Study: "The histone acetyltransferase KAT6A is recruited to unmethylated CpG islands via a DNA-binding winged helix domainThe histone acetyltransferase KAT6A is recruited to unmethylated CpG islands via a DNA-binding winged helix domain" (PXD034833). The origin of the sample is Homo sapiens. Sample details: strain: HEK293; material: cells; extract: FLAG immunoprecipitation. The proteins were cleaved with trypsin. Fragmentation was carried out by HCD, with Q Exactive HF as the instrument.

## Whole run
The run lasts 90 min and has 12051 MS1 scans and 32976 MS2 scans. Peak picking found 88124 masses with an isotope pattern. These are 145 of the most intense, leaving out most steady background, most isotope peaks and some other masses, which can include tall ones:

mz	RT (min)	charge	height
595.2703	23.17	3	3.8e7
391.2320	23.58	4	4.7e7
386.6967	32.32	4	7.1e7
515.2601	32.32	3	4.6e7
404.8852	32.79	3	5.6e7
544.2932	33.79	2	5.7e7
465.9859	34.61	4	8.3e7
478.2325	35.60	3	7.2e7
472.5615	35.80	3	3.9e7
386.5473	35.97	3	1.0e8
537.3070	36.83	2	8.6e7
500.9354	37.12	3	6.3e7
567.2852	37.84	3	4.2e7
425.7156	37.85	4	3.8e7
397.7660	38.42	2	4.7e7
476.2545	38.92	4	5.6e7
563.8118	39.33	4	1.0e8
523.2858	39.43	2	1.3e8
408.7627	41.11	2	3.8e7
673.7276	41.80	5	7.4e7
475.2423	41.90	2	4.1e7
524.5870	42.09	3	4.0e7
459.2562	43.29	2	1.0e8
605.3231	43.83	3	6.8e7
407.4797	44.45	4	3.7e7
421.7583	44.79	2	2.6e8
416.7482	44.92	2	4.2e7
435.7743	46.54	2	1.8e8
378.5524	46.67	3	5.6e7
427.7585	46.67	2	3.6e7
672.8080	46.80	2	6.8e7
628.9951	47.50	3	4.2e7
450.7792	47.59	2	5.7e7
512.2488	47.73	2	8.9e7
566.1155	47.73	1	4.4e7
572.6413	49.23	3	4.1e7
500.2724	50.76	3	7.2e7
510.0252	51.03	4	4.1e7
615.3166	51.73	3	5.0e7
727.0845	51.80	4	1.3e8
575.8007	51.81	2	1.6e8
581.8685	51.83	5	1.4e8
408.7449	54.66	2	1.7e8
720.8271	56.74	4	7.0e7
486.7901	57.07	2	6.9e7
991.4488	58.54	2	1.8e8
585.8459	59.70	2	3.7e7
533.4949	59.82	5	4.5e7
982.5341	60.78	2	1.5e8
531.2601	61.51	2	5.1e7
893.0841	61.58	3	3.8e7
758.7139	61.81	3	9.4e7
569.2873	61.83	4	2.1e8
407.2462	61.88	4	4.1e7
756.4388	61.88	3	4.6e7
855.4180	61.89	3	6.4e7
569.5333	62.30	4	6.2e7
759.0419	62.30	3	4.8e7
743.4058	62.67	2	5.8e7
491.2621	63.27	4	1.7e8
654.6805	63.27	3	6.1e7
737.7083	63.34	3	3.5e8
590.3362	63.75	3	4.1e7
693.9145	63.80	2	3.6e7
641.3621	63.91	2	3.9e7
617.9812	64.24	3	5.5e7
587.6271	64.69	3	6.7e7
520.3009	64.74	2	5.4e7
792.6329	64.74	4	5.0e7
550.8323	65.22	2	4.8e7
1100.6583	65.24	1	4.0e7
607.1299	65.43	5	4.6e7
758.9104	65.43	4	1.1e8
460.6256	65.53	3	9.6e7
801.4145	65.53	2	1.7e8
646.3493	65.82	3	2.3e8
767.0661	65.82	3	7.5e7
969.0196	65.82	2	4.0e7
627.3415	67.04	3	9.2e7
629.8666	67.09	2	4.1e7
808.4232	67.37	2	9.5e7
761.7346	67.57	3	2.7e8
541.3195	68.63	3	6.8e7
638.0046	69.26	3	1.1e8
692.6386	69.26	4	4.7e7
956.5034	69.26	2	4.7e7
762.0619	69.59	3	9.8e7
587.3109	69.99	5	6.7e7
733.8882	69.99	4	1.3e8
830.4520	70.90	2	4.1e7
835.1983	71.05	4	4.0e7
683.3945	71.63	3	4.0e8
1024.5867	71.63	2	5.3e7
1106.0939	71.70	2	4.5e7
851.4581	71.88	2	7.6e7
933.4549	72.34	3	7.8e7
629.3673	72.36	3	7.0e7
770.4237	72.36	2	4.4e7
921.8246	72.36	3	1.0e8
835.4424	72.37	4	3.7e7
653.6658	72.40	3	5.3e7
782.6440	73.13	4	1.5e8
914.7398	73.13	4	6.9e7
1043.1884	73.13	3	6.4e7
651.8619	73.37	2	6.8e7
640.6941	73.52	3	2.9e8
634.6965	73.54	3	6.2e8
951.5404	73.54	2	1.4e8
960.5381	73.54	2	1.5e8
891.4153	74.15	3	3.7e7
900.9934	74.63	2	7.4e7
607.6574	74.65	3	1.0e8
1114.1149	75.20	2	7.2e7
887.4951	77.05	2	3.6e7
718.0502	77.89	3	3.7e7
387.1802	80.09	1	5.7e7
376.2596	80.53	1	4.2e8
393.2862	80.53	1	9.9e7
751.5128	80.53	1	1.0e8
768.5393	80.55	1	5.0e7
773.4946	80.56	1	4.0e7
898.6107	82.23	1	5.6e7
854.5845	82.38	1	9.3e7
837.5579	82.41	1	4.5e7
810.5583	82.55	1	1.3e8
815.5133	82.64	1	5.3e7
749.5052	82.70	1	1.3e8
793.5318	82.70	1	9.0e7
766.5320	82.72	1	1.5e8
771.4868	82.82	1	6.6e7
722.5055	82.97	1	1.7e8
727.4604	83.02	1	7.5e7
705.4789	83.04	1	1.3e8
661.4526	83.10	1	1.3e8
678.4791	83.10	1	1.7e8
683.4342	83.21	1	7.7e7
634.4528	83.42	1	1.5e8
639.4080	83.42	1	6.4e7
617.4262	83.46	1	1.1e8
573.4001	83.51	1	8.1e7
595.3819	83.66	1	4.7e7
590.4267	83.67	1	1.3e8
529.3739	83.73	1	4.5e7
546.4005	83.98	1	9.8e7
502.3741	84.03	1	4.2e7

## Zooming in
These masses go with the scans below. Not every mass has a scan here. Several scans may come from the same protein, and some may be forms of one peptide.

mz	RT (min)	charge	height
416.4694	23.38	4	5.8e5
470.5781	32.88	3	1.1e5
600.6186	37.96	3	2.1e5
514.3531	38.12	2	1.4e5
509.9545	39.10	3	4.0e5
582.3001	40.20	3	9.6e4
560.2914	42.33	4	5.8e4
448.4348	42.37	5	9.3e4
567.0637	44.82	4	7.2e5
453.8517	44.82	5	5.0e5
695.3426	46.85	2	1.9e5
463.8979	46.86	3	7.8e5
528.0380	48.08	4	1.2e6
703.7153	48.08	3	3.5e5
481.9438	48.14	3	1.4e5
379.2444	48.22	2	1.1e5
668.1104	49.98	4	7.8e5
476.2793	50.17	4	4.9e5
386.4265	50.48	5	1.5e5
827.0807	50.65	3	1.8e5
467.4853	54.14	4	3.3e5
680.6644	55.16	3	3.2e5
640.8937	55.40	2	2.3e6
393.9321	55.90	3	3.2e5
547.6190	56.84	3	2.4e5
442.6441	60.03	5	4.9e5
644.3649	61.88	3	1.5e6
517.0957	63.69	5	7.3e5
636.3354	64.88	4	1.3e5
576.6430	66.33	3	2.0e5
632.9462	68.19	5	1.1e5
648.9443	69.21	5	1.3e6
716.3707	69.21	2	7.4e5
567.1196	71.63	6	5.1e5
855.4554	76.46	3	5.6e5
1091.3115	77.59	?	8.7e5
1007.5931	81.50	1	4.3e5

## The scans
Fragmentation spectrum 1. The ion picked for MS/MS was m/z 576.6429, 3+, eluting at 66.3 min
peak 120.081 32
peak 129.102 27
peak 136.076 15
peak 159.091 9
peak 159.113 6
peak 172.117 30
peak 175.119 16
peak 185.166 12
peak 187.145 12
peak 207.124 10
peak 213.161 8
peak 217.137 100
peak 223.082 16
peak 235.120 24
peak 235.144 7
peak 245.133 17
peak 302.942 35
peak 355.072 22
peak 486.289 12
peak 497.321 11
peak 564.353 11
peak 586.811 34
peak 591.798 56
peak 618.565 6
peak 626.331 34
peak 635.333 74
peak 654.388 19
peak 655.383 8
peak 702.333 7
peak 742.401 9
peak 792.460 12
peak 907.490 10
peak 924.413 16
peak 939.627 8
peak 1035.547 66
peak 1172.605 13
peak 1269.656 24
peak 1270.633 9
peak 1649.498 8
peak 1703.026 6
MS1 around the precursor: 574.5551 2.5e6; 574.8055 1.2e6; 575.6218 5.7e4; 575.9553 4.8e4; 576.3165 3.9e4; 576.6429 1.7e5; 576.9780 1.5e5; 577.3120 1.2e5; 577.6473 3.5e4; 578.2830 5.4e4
Leading candidate: MLTLPHGADEVYILR (prob. 99%)
From: Zinc finger protein 644 (ZNF644, Q9H582)
Fragment assignments: 136.076 (imm Y); 175.119 (y1); 207.124 (internal PH-CO); 217.137 (a2); 235.120 (internal PH); 245.133 (b2); 564.353 (y4); 586.811 (y10^2); 626.331 (y11-H2O^2); 635.333 (y11^2); 742.401 (y13^2); 792.460 (y6); 907.490 (y7); 1035.547 (y9); 1172.605 (y10); 1269.656 (y11)

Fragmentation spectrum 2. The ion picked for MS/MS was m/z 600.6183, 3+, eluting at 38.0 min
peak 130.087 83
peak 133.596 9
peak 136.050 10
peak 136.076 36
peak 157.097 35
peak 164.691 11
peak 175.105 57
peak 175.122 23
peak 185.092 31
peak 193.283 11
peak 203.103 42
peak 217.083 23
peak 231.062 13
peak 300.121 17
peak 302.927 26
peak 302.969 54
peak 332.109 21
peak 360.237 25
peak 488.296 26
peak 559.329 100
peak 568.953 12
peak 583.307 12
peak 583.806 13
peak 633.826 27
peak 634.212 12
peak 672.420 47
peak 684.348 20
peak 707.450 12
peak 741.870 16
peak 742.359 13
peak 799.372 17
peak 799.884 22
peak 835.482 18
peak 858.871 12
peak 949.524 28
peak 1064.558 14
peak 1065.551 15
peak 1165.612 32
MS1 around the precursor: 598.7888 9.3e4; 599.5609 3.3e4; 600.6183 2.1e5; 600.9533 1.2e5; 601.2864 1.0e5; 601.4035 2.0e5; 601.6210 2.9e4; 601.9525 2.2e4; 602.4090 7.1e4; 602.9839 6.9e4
Leading candidate: TTDDTTTDNYIAQGKR (prob. 99%)
From: tRNA (guanine(27)-N(2))-dimethyltransferase (TRMT1L, Q7Z2T5)
Fragment assignments: 136.076 (imm Y); 175.105 (a2); 175.122 (y1); 185.092 (b2-H2O); 203.103 (b2); 217.083 (internal TD); 231.062 (internal DD); 300.121 (b3-H2O); 332.109 (internal TDD); 360.237 (y3); 488.296 (y4); 559.329 (y5); 583.307 (y10^2); 583.806 (y10^2+i); 633.826 (y11^2); 672.420 (y6); 684.348 (y12^2); 741.870 (y13^2); 799.372 (y14^2); 835.482 (y7); 949.524 (y8); 1064.558 (y9); 1165.612 (y10)

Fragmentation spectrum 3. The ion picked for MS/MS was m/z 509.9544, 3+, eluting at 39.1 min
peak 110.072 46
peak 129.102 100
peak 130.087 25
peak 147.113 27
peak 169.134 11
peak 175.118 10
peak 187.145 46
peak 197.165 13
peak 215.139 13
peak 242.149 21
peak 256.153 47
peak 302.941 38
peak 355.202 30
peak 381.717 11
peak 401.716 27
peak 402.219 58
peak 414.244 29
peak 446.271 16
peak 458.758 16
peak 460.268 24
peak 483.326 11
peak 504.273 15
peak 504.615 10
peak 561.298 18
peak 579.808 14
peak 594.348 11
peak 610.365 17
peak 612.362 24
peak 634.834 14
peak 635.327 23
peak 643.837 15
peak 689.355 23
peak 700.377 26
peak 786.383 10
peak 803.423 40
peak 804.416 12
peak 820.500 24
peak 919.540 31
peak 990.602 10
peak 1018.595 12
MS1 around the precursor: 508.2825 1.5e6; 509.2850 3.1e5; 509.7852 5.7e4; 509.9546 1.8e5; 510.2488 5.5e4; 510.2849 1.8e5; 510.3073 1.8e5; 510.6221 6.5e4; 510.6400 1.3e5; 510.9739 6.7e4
Leading candidate: KLQLELNQEREK (prob. 99%)
From: Rho-associated protein kinase 1 (ROCK1, Q13464)
Fragment assignments: 129.102 (y1-H2O); 130.087 (y1-NH3); 147.113 (y1); 414.244 (y3-H2O); 483.326 (b4); 504.273 (precursor-NH3^3); 561.298 (y4); 579.808 (y9^2); 612.362 (b5); 634.834 (y10-H2O^2); 635.327 (y10-NH3^2); 643.837 (y10^2); 689.355 (y5); 700.377 (y11^2)

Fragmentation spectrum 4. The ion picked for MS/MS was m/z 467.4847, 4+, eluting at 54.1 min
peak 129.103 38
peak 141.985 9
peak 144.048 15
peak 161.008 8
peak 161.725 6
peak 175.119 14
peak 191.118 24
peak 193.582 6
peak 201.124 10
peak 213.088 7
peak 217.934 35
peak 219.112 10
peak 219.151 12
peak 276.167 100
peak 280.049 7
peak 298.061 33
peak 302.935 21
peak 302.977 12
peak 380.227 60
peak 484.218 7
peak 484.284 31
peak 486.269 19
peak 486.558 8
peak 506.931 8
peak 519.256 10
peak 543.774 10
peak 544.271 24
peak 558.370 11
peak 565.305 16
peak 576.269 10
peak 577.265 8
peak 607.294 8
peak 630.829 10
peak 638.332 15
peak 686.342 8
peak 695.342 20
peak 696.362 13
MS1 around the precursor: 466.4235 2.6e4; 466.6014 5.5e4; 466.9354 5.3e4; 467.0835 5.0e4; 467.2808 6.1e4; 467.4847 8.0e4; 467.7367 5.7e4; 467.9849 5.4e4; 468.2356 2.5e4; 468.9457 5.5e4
Leading candidate: FAMKEMGTPDVRIDTR (prob. 99%)
From: Large ribosomal subunit protein eL31 (RPL31, P62899)
Fragment assignments: 175.119 (y1); 191.118 (a2); 213.088 (internal PD); 219.112 (b2); 276.167 (y2); 380.227 (y6^2); 486.269 (y8^2); 565.305 (y10^2); 607.294 (b5); 630.829 (y11^2); 686.342 (y12-H2O^2); 695.342 (y12^2)

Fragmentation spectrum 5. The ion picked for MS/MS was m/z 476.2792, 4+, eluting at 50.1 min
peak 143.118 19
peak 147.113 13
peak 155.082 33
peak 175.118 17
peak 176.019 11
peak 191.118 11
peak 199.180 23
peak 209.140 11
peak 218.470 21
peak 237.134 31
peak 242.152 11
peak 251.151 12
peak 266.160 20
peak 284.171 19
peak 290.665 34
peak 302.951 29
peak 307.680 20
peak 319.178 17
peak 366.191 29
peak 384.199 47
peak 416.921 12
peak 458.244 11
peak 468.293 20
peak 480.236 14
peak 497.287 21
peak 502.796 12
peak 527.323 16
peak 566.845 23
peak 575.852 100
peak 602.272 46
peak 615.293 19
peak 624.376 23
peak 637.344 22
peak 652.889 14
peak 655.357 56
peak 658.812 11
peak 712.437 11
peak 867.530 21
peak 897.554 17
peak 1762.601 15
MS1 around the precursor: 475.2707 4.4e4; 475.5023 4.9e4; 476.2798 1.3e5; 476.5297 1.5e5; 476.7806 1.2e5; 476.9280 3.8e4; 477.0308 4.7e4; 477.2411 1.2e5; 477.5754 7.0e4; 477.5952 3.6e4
Leading candidate: HVFLTGPPGVGKTTLIHK (prob. 99%)
From: Cancer-related nucleoside-triphosphatase (NTPCR, Q9BSD7)
Fragment assignments: 147.113 (y1); 155.082 (internal GP); 209.140 (a2); 237.134 (b2); 251.151 (internal IH); 266.160 (y2-H2O); 284.171 (y2); 290.665 (b5-H2O^2); 319.178 (b6-H2O^2); 366.191 (b3-H2O); 384.199 (b3); 497.287 (b4); 527.323 (y10^2); 566.845 (y11-H2O^2); 575.852 (y11^2); 624.376 (y12^2); 637.344 (b6-H2O); 652.889 (y13^2); 655.357 (b6); 712.437 (y6); 897.554 (y8)

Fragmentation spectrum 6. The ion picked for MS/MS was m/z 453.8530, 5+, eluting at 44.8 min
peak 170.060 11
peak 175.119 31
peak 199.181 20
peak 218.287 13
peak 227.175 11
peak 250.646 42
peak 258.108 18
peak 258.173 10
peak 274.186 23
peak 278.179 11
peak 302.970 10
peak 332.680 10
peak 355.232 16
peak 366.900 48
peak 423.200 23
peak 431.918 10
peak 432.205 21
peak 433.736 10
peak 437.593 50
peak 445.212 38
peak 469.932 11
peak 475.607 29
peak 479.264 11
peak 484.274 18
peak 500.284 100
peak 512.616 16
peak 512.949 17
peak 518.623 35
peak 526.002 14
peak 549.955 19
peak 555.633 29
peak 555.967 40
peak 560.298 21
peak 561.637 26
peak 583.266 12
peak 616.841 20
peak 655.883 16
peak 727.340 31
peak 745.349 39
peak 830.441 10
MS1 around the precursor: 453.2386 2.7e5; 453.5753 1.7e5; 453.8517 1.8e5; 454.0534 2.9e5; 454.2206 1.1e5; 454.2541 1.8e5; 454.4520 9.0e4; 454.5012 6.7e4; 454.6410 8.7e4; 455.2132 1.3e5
Leading candidate: IIQEVEENPDLRKGEIARR (prob. 99%)
From: Major centromere autoantigen B (CENPB, P07199)
Fragment assignments: 175.119 (y1); 199.181 (a2); 227.175 (b2); 258.173 (y4^2); 355.232 (b3); 366.900 (y9^3); 437.593 (y11^3); 475.607 (y12^3); 484.274 (b4); 518.623 (y13^3); 561.637 (y14^3); 655.883 (y11^2)

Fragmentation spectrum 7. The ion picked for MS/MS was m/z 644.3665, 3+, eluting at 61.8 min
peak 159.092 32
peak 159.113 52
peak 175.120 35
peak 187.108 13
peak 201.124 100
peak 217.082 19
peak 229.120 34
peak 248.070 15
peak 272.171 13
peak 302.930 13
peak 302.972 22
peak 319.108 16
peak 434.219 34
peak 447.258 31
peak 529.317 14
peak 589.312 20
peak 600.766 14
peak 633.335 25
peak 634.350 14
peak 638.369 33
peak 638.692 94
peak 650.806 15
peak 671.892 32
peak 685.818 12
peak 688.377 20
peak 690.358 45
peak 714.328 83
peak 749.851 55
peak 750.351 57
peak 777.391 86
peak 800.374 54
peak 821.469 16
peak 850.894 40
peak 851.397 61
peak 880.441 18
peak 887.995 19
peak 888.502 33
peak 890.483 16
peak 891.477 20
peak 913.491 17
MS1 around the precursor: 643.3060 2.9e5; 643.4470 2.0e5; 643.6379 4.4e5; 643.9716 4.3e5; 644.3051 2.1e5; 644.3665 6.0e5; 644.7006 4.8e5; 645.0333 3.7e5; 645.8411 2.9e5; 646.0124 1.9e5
Leading candidate: RIGFDVVTLSGTRGPLSR (prob. 90%)
From: Cancer-related nucleoside-triphosphatase (NTPCR, Q9BSD7)
Fragment assignments: 175.120 (y1); 529.317 (y5); 589.312 (b5); 638.369 (precursor-H2O^3); 638.692 (precursor-NH3^3); 671.892 (y13^2); 688.377 (b6); 887.995 (y17^2); 888.502 (b8); 913.491 (y9-NH3)

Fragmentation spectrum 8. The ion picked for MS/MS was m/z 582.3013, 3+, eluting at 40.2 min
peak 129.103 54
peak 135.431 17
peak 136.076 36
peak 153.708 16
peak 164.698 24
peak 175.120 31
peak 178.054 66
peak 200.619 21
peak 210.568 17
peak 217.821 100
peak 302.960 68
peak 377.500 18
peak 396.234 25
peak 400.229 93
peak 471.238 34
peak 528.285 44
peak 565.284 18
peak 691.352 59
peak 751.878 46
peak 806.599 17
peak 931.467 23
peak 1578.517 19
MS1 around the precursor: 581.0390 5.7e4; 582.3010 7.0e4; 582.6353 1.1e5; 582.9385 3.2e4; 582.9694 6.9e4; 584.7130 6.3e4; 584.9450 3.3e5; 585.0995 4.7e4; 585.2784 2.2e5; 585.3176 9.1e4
Leading candidate: NKDRPAMQLYQPGAR (prob. 90%)
From: Regulator of nonsense transcripts 3B (UPF3B, Q9BZI7)
Fragment assignments: 136.076 (imm Y); 175.120 (y1); 200.619 (y4^2); 400.229 (y4); 471.238 (b8^2); 528.285 (y5); 691.352 (y6); 751.878 (y13^2)

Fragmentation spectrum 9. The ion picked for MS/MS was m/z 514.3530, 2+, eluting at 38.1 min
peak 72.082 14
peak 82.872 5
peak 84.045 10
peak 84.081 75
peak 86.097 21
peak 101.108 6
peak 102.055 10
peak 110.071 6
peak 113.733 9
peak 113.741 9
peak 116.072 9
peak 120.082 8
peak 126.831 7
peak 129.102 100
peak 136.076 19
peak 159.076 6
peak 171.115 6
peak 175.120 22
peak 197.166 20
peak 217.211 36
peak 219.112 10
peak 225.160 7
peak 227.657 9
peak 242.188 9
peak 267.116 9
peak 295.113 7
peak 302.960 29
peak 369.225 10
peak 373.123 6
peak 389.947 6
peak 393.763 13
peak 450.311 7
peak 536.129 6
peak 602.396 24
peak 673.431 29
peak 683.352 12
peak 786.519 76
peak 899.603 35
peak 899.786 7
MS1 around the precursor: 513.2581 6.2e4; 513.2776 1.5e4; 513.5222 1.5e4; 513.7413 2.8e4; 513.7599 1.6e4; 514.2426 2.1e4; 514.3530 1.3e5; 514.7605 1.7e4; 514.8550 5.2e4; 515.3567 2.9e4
Leading candidate: KLLASLVKR (prob. 99%)
From: Transcription intermediary factor 1-beta (TRIM28, Q13263)
Fragment assignments: 72.082 (imm V); 84.081 (imm K-NH3); 86.097 (imm L/I); 101.108 (a1); 175.120 (y1); 225.160 (b2-NH3); 242.188 (b2); 393.763 (y7^2); 450.311 (y8^2); 602.396 (y5); 673.431 (y6); 786.519 (y7); 899.603 (y8)

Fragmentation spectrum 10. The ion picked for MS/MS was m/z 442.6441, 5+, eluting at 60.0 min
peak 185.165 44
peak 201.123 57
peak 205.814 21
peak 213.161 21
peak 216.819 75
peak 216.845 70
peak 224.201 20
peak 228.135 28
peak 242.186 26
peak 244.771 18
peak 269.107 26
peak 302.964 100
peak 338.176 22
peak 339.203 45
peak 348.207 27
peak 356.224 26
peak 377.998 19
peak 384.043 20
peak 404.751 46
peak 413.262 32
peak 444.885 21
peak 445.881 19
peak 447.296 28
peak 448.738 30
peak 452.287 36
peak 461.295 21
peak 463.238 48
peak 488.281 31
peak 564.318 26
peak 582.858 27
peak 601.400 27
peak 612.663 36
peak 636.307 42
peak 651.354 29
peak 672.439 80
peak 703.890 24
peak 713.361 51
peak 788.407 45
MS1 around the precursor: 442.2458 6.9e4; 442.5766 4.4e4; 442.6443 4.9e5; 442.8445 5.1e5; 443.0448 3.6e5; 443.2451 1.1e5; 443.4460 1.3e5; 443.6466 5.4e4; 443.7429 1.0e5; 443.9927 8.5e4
Leading candidate: KLNIKDLLSQMHHYNAGVK (prob. 99%)
From: Testis-expressed protein 10 (TEX10, Q9NXF1)
Fragment assignments: 228.135 (internal AGV); 242.186 (b2); 339.203 (b3-NH3); 348.207 (b6-NH3^2); 356.224 (b3); 404.751 (b7-NH3^2); 413.262 (b7^2); 452.287 (b4-NH3); 461.295 (b8-NH3^2); 463.238 (y8^2); 488.281 (y5); 612.663 (b15^3); 636.307 (y11^2); 651.354 (y6); 788.407 (y7)

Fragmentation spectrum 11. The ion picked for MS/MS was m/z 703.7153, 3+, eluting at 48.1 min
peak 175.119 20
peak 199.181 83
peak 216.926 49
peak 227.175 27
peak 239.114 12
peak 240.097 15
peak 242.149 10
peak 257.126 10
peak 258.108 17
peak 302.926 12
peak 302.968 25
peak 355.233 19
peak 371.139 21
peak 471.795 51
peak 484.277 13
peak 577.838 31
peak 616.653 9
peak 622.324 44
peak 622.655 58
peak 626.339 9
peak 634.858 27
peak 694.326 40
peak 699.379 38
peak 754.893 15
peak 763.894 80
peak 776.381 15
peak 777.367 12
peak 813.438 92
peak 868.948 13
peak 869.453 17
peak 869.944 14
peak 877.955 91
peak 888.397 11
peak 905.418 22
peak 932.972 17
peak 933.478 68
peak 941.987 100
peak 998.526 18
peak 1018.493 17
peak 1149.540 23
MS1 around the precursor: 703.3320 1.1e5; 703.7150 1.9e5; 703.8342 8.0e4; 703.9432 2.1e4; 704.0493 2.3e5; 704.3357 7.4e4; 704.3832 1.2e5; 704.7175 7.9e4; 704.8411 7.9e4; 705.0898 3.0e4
Relative to scan 6, this peptide measures about 156.10 Da lighter. Shared peaks include scan 6's b2, b3, b4 and y1. Shifted by that mass, divided by the ion's charge: scan 6's y11^2 to 577.838 (y10^2 here).
Leading candidate: IIQEVEENPDLRKGEIAR (prob. 99%)
From: Major centromere autoantigen B (CENPB, P07199)
Fragment assignments: 175.119 (y1); 199.181 (a2); 227.175 (b2); 240.097 (internal QE-H2O); 242.149 (internal IQ); 258.108 (internal QE); 355.233 (b3); 471.795 (y8^2); 484.277 (b4); 577.838 (y10^2); 626.339 (y11-NH3^2); 634.858 (y11^2); 699.379 (y12^2); 754.893 (y13-H2O^2); 763.894 (y13^2); 813.438 (y14^2); 868.948 (y15-H2O^2); 869.453 (y15-NH3^2); 877.955 (y15^2); 932.972 (y16-H2O^2); 933.478 (y16-NH3^2); 941.987 (y16^2); 998.526 (y17^2); 1149.540 (b10-H2O)

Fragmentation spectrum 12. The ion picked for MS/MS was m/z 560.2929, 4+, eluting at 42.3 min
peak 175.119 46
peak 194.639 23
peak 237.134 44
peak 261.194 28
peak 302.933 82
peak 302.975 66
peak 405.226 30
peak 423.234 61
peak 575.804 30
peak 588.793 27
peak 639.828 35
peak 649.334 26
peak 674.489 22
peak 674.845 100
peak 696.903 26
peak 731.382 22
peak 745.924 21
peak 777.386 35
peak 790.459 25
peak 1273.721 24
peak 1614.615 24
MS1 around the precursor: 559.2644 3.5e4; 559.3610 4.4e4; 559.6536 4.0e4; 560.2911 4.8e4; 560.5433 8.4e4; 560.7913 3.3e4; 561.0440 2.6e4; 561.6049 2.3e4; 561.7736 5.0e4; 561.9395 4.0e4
Leading candidate: HVVSPEQIATSDKMQHFKR (prob. 90%)
From: Zinc finger protein 644 (ZNF644, Q9H582)
Fragment assignments: 175.119 (y1); 237.134 (b2); 405.226 (b4-H2O); 423.234 (b4); 588.793 (y9^2); 649.334 (b6); 674.845 (y11^2); 731.382 (y12^2); 777.386 (b7)

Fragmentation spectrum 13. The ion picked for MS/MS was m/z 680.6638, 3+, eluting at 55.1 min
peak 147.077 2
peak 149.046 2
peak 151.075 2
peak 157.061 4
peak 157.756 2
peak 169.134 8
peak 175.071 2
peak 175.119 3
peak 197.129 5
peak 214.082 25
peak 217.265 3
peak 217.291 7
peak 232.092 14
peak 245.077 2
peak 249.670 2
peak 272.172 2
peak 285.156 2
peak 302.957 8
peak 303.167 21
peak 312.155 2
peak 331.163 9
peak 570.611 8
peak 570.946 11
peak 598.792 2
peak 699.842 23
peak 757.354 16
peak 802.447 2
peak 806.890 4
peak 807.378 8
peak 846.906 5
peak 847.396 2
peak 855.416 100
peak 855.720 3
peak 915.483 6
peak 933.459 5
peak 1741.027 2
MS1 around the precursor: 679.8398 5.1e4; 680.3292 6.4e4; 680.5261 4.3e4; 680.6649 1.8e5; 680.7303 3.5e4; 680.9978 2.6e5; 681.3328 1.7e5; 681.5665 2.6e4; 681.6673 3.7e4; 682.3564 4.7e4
Leading candidate: SSGVPVDGFYTEEVRQGGR (prob. 90%)
From: Cancer-related nucleoside-triphosphatase (NTPCR, Q9BSD7)
Fragment assignments: 147.077 (a2); 157.061 (b2-H2O); 169.134 (internal VP-CO); 175.071 (b2); 175.119 (y1); 197.129 (internal VP); 214.082 (b3-H2O); 232.092 (b3); 303.167 (a4); 312.155 (internal PVD); 331.163 (b4); 699.842 (y12^2); 757.354 (y13^2); 806.890 (y14^2); 846.906 (y15-NH3^2); 855.416 (y15^2); 933.459 (y17^2)

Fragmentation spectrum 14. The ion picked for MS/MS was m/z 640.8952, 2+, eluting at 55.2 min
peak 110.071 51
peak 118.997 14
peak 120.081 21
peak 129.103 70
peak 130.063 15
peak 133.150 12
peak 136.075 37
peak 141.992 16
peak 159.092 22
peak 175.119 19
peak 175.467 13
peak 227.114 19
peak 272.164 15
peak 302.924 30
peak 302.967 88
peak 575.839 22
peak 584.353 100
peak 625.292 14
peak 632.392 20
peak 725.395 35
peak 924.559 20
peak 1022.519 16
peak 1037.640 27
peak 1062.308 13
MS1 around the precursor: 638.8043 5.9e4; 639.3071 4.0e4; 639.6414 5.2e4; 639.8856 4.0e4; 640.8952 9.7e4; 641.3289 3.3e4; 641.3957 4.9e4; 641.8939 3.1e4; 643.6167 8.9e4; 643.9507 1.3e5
Leading candidate: SLRNLLSPKPR (prob. 60%)
From: Zinc finger protein 705B (ZNF705B, P0CI00) (or a close relative), if the peptide is right
Fragment assignments: 175.119 (y1); 584.353 (b5); 632.392 (precursor-NH3^2); 924.559 (y8)

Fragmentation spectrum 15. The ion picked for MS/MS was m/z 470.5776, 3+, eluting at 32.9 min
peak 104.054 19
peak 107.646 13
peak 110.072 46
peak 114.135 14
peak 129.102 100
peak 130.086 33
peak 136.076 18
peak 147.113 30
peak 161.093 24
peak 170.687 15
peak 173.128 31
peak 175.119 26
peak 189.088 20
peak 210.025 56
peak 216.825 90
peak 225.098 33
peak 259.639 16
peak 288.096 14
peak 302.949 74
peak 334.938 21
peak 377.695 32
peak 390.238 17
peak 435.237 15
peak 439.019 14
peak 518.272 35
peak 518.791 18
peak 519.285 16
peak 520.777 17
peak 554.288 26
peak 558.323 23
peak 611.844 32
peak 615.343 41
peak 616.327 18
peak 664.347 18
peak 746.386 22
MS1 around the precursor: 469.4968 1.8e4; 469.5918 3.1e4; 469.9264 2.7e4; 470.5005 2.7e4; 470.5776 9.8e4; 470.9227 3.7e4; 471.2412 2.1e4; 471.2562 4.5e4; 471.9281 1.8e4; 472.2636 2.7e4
Leading candidate: HSPLTQMGPAKDK (prob. 99%)
From: Small ribosomal subunit protein bS1m (MRPS28, Q9Y2Q9)
Fragment assignments: 104.054 (imm M); 110.072 (imm H); 129.102 (y1-H2O); 130.086 (y1-NH3); 147.113 (y1); 225.098 (b2); 259.639 (b5-H2O^2); 390.238 (y3); 435.237 (b4); 518.272 (b5-H2O); 558.323 (y5); 615.343 (y6); 664.347 (b6); 746.386 (y7)

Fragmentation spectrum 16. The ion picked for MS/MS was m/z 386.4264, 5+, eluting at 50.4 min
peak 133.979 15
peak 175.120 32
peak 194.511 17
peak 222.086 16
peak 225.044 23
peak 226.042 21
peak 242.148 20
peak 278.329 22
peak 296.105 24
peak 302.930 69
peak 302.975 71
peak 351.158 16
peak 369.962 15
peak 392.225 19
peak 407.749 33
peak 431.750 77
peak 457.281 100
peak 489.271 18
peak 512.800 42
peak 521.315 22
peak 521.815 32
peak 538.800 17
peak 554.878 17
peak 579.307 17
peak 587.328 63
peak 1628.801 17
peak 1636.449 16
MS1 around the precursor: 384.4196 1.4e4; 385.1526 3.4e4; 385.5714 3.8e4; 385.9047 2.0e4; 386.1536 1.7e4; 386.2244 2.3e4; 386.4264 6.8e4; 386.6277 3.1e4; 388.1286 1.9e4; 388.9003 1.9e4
Leading candidate: VQKIWVPVDHRPSLPR with an M+1 precursor (prob. 90%)
From: 6-phosphofructo-2-kinase/fructose-2,6-bisphosphatase 3 (PFKFB3, Q16875)
Fragment assignments: 175.120 (y1); 431.750 (y7^2); 489.271 (y8^2); 538.800 (y9^2); 587.328 (y10^2)

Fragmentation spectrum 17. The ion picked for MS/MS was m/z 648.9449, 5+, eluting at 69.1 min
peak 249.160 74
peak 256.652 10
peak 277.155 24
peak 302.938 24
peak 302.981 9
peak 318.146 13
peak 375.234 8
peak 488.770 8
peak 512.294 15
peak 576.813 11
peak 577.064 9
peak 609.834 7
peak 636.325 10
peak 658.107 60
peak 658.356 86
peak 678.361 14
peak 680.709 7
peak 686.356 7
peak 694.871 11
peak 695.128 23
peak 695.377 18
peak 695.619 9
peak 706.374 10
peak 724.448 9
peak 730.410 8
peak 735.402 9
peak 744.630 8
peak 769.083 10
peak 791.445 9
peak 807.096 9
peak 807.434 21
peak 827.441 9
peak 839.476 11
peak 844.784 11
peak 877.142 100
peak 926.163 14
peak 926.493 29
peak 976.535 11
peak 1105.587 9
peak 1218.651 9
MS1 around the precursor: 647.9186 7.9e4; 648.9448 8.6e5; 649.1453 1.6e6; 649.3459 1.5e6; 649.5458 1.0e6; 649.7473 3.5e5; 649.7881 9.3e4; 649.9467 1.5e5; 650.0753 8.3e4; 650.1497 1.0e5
Leading candidate: YLTSFPIDDRVQSHILHLEHDLVHVTR (prob. 99%)
From: Major centromere autoantigen B (CENPB, P07199)
Fragment assignments: 249.160 (a2); 256.652 (y4^2); 277.155 (b2); 375.234 (y3); 488.770 (y8^2); 512.294 (y4); 609.834 (y10^2); 678.361 (y11^2); 724.448 (y6); 730.410 (y18^3); 791.445 (y13^2); 807.096 (y20^3); 807.434 (y20^3+i); 839.476 (y7); 844.784 (y21^3); 877.142 (y22^3); 926.163 (y23^3); 926.493 (y23^3+i); 976.535 (y8); 1105.587 (y9); 1218.651 (y10)

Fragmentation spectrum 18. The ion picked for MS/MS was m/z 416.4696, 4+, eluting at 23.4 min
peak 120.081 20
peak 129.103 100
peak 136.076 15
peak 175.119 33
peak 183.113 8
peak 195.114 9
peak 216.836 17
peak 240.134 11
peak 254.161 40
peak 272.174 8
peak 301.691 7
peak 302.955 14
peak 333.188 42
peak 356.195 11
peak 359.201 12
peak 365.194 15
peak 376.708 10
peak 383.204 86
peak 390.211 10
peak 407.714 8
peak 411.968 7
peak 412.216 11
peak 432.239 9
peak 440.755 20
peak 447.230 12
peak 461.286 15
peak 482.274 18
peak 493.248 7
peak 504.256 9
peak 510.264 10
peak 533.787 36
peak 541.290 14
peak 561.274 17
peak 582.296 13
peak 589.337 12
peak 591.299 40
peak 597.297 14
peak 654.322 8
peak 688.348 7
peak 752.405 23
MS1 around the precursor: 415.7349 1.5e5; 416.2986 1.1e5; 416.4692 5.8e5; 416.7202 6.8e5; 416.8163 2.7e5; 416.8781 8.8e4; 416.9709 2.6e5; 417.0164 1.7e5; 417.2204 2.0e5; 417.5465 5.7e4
Leading candidate: RPEVDGEKYQKGTR (prob. 99%)
From: Small ribosomal subunit protein bS1m (MRPS28, Q9Y2Q9)
Fragment assignments: 136.076 (imm Y); 175.119 (y1); 254.161 (b2); 333.188 (y3); 356.195 (y9^3); 365.194 (b3-H2O); 376.708 (y6^2); 383.204 (b3); 411.968 (precursor-H2O^4); 412.216 (precursor-NH3^4); 432.239 (y7-NH3^2); 440.755 (y7^2); 447.230 (b8-H2O^2); 461.286 (y4); 482.274 (b4); 533.787 (y9^2); 582.296 (y10-H2O^2); 589.337 (y5); 591.299 (y10^2); 597.297 (b5); 654.322 (b6); 752.405 (y6)

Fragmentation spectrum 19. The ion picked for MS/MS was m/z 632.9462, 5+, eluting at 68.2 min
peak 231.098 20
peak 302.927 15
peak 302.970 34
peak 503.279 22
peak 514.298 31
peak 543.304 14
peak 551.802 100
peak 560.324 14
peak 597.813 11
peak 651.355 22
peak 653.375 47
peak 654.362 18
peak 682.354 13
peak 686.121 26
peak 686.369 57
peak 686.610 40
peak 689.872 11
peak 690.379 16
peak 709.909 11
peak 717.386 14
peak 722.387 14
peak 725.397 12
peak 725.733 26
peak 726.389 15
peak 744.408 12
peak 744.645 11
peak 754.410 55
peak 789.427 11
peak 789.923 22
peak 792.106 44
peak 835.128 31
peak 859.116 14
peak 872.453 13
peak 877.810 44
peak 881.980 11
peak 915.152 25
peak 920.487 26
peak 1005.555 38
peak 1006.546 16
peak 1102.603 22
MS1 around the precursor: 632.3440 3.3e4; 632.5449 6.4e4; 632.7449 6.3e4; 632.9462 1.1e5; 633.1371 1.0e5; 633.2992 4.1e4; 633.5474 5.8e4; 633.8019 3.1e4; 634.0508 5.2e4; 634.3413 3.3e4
Leading candidate: LAAQSLDTSGLRHVQLAFFPPGTVHPLER with an M+3 precursor (prob. 60%)
From: Major centromere autoantigen B (CENPB, P07199), if the peptide is right
Fragment assignments: 503.279 (y9^2); 514.298 (y4); 551.802 (y10^2); 651.355 (y5); 682.354 (b7-NH3); 689.872 (y12-H2O^2); 690.379 (y12-H2O^2+i); 725.397 (b14^2); 789.427 (b15^2); 789.923 (b15^2+i); 1005.555 (y9); 1102.603 (y10)

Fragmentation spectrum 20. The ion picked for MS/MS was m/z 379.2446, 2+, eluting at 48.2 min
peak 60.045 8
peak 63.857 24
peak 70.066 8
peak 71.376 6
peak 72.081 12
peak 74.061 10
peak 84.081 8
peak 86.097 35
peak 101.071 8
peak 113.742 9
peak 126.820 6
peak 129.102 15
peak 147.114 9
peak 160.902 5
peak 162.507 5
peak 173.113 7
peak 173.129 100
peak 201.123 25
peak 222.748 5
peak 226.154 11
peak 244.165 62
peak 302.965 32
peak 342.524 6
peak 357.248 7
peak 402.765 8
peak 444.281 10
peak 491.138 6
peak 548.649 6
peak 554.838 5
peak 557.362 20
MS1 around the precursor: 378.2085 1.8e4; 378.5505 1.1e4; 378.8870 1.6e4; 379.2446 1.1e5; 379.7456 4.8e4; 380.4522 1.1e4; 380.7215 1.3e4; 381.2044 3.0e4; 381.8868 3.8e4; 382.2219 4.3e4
Leading candidate: TVISLPK (prob. 98%)
From: Zinc finger C3H1 domain-containing protein (ZFC3H1, O60293)
Fragment assignments: 60.045 (imm S); 70.066 (imm P); 72.081 (imm V); 74.061 (a1); 84.081 (imm K-NH3); 86.097 (imm L/I); 129.102 (y1-H2O); 147.114 (y1); 173.129 (a2); 201.123 (b2); 226.154 (y2-H2O); 244.165 (y2); 357.248 (y3); 444.281 (y4); 557.362 (y5)

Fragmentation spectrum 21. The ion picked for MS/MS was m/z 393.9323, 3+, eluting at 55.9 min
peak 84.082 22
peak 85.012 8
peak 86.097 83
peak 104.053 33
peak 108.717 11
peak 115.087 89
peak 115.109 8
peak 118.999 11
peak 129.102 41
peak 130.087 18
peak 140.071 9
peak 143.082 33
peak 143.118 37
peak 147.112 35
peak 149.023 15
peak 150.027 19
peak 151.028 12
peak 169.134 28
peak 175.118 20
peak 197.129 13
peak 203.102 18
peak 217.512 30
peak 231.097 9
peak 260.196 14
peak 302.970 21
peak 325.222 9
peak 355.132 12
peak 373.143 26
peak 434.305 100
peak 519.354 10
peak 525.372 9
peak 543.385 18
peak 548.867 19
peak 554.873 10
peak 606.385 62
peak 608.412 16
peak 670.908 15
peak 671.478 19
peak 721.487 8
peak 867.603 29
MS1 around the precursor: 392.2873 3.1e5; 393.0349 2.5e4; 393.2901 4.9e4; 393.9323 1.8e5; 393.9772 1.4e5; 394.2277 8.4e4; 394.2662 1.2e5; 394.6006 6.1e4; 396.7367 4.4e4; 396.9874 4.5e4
Leading candidate: AAGLPVKGIILK (prob. 99%)
From: Major centromere autoantigen B (CENPB, P07199)
Fragment assignments: 84.082 (imm K-NH3); 86.097 (imm L/I); 115.087 (a2); 129.102 (y1-H2O); 130.087 (y1-NH3); 143.082 (b2); 147.112 (y1); 169.134 (internal PV-CO); 197.129 (internal PV); 260.196 (y2); 325.222 (internal PVK); 434.305 (y8^2); 519.354 (y10^2); 543.385 (y5); 554.873 (y11^2); 608.412 (internal PVKGII); 671.478 (y6); 867.603 (y8)

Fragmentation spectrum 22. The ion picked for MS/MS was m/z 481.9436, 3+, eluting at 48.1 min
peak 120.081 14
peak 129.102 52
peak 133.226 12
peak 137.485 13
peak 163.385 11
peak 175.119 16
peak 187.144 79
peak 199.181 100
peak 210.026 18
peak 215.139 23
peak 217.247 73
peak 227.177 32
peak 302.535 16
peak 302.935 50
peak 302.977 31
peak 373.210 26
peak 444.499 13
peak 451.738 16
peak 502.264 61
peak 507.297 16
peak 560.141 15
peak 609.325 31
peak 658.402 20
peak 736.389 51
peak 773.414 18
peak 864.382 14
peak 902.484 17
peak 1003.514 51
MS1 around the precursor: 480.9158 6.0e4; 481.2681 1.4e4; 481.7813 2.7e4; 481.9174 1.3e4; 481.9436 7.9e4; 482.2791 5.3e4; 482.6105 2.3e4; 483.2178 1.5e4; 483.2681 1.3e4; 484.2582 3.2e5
Leading candidate: KKALEEDLNQKK (prob. 35%)
From: Serine/threonine-protein kinase 10 (STK10, O94804), if the peptide is right
Fragment assignments: 129.102 (b2^2); 373.210 (y6^2); 502.264 (y8^2); 1003.514 (y8)

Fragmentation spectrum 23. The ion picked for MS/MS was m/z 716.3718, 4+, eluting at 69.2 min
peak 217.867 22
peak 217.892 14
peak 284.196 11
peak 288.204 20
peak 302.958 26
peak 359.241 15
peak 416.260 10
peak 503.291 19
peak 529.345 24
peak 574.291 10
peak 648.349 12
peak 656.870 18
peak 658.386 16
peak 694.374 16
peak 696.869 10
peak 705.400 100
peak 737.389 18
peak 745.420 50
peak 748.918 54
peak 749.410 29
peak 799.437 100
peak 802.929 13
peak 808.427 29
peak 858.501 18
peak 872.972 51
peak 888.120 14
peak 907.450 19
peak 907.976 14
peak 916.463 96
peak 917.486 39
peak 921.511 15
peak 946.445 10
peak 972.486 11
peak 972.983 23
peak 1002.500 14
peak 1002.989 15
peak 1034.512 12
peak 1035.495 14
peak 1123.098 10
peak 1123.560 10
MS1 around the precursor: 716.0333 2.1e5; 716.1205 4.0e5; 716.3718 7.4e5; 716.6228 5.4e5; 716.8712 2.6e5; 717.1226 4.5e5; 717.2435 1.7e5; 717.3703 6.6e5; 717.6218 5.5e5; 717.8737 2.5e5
Leading candidate: ISTSDILSEKKLGEDEEELSELQLR with an M+1 precursor (prob. 90%)
From: Zinc finger C3H1 domain-containing protein (ZFC3H1, O60293)
Fragment assignments: 288.204 (y2); 416.260 (y3); 529.345 (y4); 658.386 (y5); 745.420 (y6); 858.501 (y7); 1002.500 (b18^2); 1123.098 (y19^2)

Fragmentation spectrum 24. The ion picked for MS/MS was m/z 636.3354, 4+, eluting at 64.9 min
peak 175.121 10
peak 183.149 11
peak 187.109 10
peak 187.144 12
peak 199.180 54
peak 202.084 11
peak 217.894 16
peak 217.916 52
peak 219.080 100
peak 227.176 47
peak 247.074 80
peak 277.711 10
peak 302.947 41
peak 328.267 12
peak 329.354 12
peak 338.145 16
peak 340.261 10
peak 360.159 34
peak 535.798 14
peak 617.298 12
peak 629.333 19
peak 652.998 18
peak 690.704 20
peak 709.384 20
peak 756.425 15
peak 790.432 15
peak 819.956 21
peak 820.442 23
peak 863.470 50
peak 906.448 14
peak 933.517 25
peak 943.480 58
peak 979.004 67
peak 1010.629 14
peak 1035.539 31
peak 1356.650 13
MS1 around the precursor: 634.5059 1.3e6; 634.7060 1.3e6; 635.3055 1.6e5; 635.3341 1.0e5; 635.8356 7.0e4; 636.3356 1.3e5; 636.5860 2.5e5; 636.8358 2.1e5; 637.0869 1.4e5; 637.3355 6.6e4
Leading candidate: DMLLLAC[+57.0215]SQDEQKKWVTHLVK (prob. 90%)
From: Rho-associated protein kinase 1 (ROCK1, Q13464)
Fragment assignments: 199.180 (internal LL-CO); 219.080 (a2); 227.176 (internal LL); 247.074 (b2); 340.261 (internal LLL); 360.159 (b3); 629.333 (y15^3); 652.998 (y16^3); 690.704 (y17^3); 819.956 (y13^2); 863.470 (y14^2); 943.480 (y15^2); 979.004 (y16^2); 1010.629 (y8); 1035.539 (y17^2)

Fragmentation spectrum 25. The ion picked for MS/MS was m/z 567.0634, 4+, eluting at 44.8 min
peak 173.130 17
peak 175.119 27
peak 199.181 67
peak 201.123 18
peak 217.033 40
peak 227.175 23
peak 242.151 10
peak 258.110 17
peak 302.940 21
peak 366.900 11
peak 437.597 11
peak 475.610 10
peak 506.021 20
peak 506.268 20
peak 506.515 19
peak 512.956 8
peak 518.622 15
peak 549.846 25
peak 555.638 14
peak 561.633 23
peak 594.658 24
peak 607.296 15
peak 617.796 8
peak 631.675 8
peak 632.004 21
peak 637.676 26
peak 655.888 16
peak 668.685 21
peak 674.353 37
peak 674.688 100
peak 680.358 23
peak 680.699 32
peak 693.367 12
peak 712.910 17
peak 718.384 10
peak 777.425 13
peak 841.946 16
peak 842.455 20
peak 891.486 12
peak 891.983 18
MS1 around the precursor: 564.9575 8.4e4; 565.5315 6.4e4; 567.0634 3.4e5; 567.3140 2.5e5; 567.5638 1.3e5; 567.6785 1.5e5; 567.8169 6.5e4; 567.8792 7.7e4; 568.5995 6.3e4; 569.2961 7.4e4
Same neutral mass as scan 6, at another charge and at about the same time. Recurring here: scan 6's b2, y1, y9^3, y11^2, y11^3, y12^3, y13^3 and y14^3.
Leading candidate: IIQEVEENPDLRKGEIARR (prob. 99%)
From: Major centromere autoantigen B (CENPB, P07199)
Fragment assignments: 175.119 (y1); 199.181 (a2); 227.175 (b2); 242.151 (internal IQ); 258.110 (internal QE); 366.900 (y9^3); 437.597 (y11^3); 475.610 (y12^3); 518.622 (y13^3); 549.846 (y9^2); 561.633 (y14^3); 594.658 (y15^3); 637.676 (y16^3); 655.888 (y11^2); 680.358 (y17^3); 712.910 (y12^2); 777.425 (y13^2); 841.946 (y14^2); 891.486 (y15^2); 891.983 (y15^2+i)

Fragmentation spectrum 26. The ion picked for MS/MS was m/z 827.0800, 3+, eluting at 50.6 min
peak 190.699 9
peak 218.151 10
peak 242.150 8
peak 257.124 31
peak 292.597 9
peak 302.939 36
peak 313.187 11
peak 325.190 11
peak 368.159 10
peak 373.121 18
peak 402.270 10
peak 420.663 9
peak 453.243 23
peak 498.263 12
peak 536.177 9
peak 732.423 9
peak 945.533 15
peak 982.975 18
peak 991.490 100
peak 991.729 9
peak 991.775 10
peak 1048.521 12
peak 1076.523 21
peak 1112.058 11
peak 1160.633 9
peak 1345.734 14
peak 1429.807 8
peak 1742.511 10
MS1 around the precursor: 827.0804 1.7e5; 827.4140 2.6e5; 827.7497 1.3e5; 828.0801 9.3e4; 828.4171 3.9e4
Leading candidate: AGQAGLPC[+57.0215]DYTANSKGGVTTQALAK (prob. 90%)
From: Major centromere autoantigen B (CENPB, P07199)
Fragment assignments: 218.151 (y2); 242.150 (internal AGL); 257.124 (b3); 313.187 (internal QAL); 368.159 (b5-NH3); 402.270 (y4); 498.263 (b6); 536.177 (internal PC[+57.0215]DY); 732.423 (y7); 945.533 (y10); 982.975 (y19-NH3^2); 991.490 (y19^2); 1076.523 (y21^2); 1112.058 (y22^2); 1345.734 (y14)

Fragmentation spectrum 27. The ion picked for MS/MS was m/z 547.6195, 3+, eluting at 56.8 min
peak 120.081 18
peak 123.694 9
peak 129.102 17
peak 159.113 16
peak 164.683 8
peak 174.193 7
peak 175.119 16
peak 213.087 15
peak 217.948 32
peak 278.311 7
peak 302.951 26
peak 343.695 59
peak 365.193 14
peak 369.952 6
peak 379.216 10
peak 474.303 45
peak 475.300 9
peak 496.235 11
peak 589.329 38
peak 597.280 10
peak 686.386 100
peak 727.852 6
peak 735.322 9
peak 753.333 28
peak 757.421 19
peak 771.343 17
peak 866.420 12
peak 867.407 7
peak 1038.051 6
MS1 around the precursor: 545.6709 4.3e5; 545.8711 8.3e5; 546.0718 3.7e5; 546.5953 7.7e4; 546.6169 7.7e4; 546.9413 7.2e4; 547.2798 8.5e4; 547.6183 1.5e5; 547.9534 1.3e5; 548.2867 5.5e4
Leading candidate: NLHMTSSLAPDSLVR (prob. 99%)
From: Chromatin-remodeling ATPase INO80 (INO80, Q9ULG1)
Fragment assignments: 175.119 (y1); 213.087 (internal PD); 343.695 (y6^2); 365.193 (b3); 379.216 (y7^2); 474.303 (y4); 496.235 (b4); 589.329 (y5); 597.280 (b5); 686.386 (y6); 753.333 (b7-H2O); 757.421 (y7); 771.343 (b7); 866.420 (b8-H2O); 867.407 (b8-NH3)

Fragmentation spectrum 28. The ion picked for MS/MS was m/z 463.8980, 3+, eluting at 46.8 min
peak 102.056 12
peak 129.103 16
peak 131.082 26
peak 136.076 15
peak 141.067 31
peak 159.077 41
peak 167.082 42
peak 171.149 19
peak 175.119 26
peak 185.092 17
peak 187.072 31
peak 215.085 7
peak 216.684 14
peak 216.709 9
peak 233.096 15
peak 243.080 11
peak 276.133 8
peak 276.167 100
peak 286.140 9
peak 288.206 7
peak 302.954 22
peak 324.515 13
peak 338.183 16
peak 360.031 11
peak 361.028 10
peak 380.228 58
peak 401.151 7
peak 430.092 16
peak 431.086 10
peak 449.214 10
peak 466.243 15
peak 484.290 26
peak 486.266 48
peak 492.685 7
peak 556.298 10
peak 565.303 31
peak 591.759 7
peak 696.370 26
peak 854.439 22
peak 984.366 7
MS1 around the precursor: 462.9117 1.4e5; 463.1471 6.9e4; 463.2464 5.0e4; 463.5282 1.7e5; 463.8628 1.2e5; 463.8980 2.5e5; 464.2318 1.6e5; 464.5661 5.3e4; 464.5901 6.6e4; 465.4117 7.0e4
Compared with scan 4, the neutral mass is about 477.24 Da lighter. Shared peaks include that scan's y1, y2, y6^2, y8^2 and y10^2.
Leading candidate: EMGTPDVRIDTR (prob. 90%)
From: Large ribosomal subunit protein eL31 (RPL31, P62899)
Fragment assignments: 102.056 (a1); 175.119 (y1); 233.096 (a2); 243.080 (b2-H2O); 276.167 (y2); 380.228 (y6^2); 401.151 (b4-H2O); 484.290 (internal DVRI); 486.266 (y8^2); 556.298 (y10-H2O^2); 565.303 (y10^2); 696.370 (internal PDVRID)

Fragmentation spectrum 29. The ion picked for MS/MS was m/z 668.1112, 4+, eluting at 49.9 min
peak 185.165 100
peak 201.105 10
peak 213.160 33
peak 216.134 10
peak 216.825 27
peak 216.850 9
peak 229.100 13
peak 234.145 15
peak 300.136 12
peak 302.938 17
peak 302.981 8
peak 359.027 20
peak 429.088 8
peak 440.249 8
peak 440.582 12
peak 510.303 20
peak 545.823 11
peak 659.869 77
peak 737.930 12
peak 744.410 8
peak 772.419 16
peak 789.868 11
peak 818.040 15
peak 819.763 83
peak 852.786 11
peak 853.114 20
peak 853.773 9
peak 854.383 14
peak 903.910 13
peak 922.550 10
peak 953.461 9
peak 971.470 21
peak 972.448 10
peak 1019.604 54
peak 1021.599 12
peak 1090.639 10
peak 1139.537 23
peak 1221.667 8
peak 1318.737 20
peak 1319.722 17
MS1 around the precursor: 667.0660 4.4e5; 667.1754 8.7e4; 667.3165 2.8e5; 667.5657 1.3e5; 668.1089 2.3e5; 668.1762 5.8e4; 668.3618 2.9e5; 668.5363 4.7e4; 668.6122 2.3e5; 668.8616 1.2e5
Leading candidate: IVAERPGTNSTGPAPMAPPRAPGPLSK (prob. 90%)
From: Transcription intermediary factor 1-beta (TRIM28, Q13263)
Fragment assignments: 185.165 (a2); 201.105 (internal PM-CO); 213.160 (b2); 216.134 (y2-H2O); 229.100 (internal PM); 234.145 (y2); 300.136 (internal APM); 440.249 (y13^3); 440.582 (y13^3+i); 510.303 (y10^2); 545.823 (y11^2); 659.869 (y13^2); 772.419 (y16^2); 819.763 (y25^3); 852.786 (y26^3); 853.114 (y26^3+i); 922.550 (y9); 1019.604 (y10); 1090.639 (y11); 1318.737 (y13)

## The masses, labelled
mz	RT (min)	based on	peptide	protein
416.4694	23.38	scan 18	RPEVDGEKYQKGTR	MRPS28
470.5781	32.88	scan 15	HSPLTQMGPAKDK	MRPS28
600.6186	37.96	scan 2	TTDDTTTDNYIAQGKR	TRMT1L
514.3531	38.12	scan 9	KLLASLVKR	TRIM28
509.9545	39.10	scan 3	KLQLELNQEREK	ROCK1
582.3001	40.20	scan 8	NKDRPAMQLYQPGAR	UPF3B
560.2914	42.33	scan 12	HVVSPEQIATSDKMQHFKR	ZNF644
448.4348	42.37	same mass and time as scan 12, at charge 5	HVVSPEQIATSDKMQHFKR	ZNF644
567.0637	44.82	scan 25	IIQEVEENPDLRKGEIARR	CENPB
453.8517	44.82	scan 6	IIQEVEENPDLRKGEIARR	CENPB
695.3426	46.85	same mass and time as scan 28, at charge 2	EMGTPDVRIDTR	RPL31
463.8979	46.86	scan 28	EMGTPDVRIDTR	RPL31
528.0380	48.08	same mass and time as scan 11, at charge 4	IIQEVEENPDLRKGEIAR	CENPB
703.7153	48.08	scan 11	IIQEVEENPDLRKGEIAR	CENPB
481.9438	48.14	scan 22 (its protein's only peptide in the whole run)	KKALEEDLNQKK (only a guess)	STK10, if the peptide is right (rests on one peptide)
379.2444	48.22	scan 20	TVISLPK	ZFC3H1
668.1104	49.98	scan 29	IVAERPGTNSTGPAPMAPPRAPGPLSK	TRIM28
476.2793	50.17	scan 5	HVFLTGPPGVGKTTLIHK	NTPCR
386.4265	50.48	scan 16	VQKIWVPVDHRPSLPR with an M+1 precursor	PFKFB3
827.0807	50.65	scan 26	AGQAGLPC[+57.0215]DYTANSKGGVTTQALAK	CENPB
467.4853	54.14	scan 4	FAMKEMGTPDVRIDTR	RPL31
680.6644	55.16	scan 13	SSGVPVDGFYTEEVRQGGR	NTPCR
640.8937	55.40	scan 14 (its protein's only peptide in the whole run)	SLRNLLSPKPR (uncertain)	ZNF705B (or a close relative), if the peptide is right (rests on one peptide)
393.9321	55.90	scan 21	AAGLPVKGIILK	CENPB
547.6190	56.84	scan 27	NLHMTSSLAPDSLVR	INO80
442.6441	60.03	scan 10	KLNIKDLLSQMHHYNAGVK	TEX10
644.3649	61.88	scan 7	RIGFDVVTLSGTRGPLSR	NTPCR
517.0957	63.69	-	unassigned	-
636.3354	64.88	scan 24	DMLLLAC[+57.0215]SQDEQKKWVTHLVK	ROCK1
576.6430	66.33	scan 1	MLTLPHGADEVYILR	ZNF644
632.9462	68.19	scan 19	LAAQSLDTSGLRHVQLAFFPPGTVHPLER with an M+3 precursor (uncertain)	CENPB, if the peptide is right
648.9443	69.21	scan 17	YLTSFPIDDRVQSHILHLEHDLVHVTR	CENPB
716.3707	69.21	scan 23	ISTSDILSEKKLGEDEEELSELQLR with an M+1 precursor	ZFC3H1
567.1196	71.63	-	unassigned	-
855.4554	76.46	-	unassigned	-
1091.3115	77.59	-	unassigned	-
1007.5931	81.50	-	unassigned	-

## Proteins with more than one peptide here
- Scans 1 and 12: 2 peptides of Zinc finger protein 644 (ZNF644, Q9H582). These scans cover residues 997-1015 and 1248-1262 of its 1327 residues.
- Scans 3 and 24: 2 peptides of Rho-associated protein kinase 1 (ROCK1, Q13464). These scans cover residues 1036-1047 and 1294-1314 of its 1354 residues.
- Scans 4 and 28: 2 peptides of Large ribosomal subunit protein eL31 (RPL31, P62899). These scans cover residues 52-67 of its 125 residues.
- Scans 5, 7 and 13: 3 peptides of Cancer-related nucleoside-triphosphatase (NTPCR, Q9BSD7). These scans cover residues 4-21 and 28-64 of its 190 residues.
- Scans 6, 11, 17, 21, 25 and 26: 5 peptides of Major centromere autoantigen B (CENPB, P07199). These scans cover residues 16-34, 90-101, 252-276 and 557-583 of its 599 residues. Scan 19 may belong here too.
- Scans 9 and 29: 2 peptides of Transcription intermediary factor 1-beta (TRIM28, Q13263). These scans cover residues 254-262 and 408-434 of its 835 residues.
- Scans 15 and 18: 2 peptides of Small ribosomal subunit protein bS1m (MRPS28, Q9Y2Q9). These scans cover residues 86-98 and 126-139 of its 187 residues.
- Scans 20 and 23: 2 peptides of Zinc finger C3H1 domain-containing protein (ZFC3H1, O60293). These scans cover residues 351-375 and 697-703 of its 1989 residues.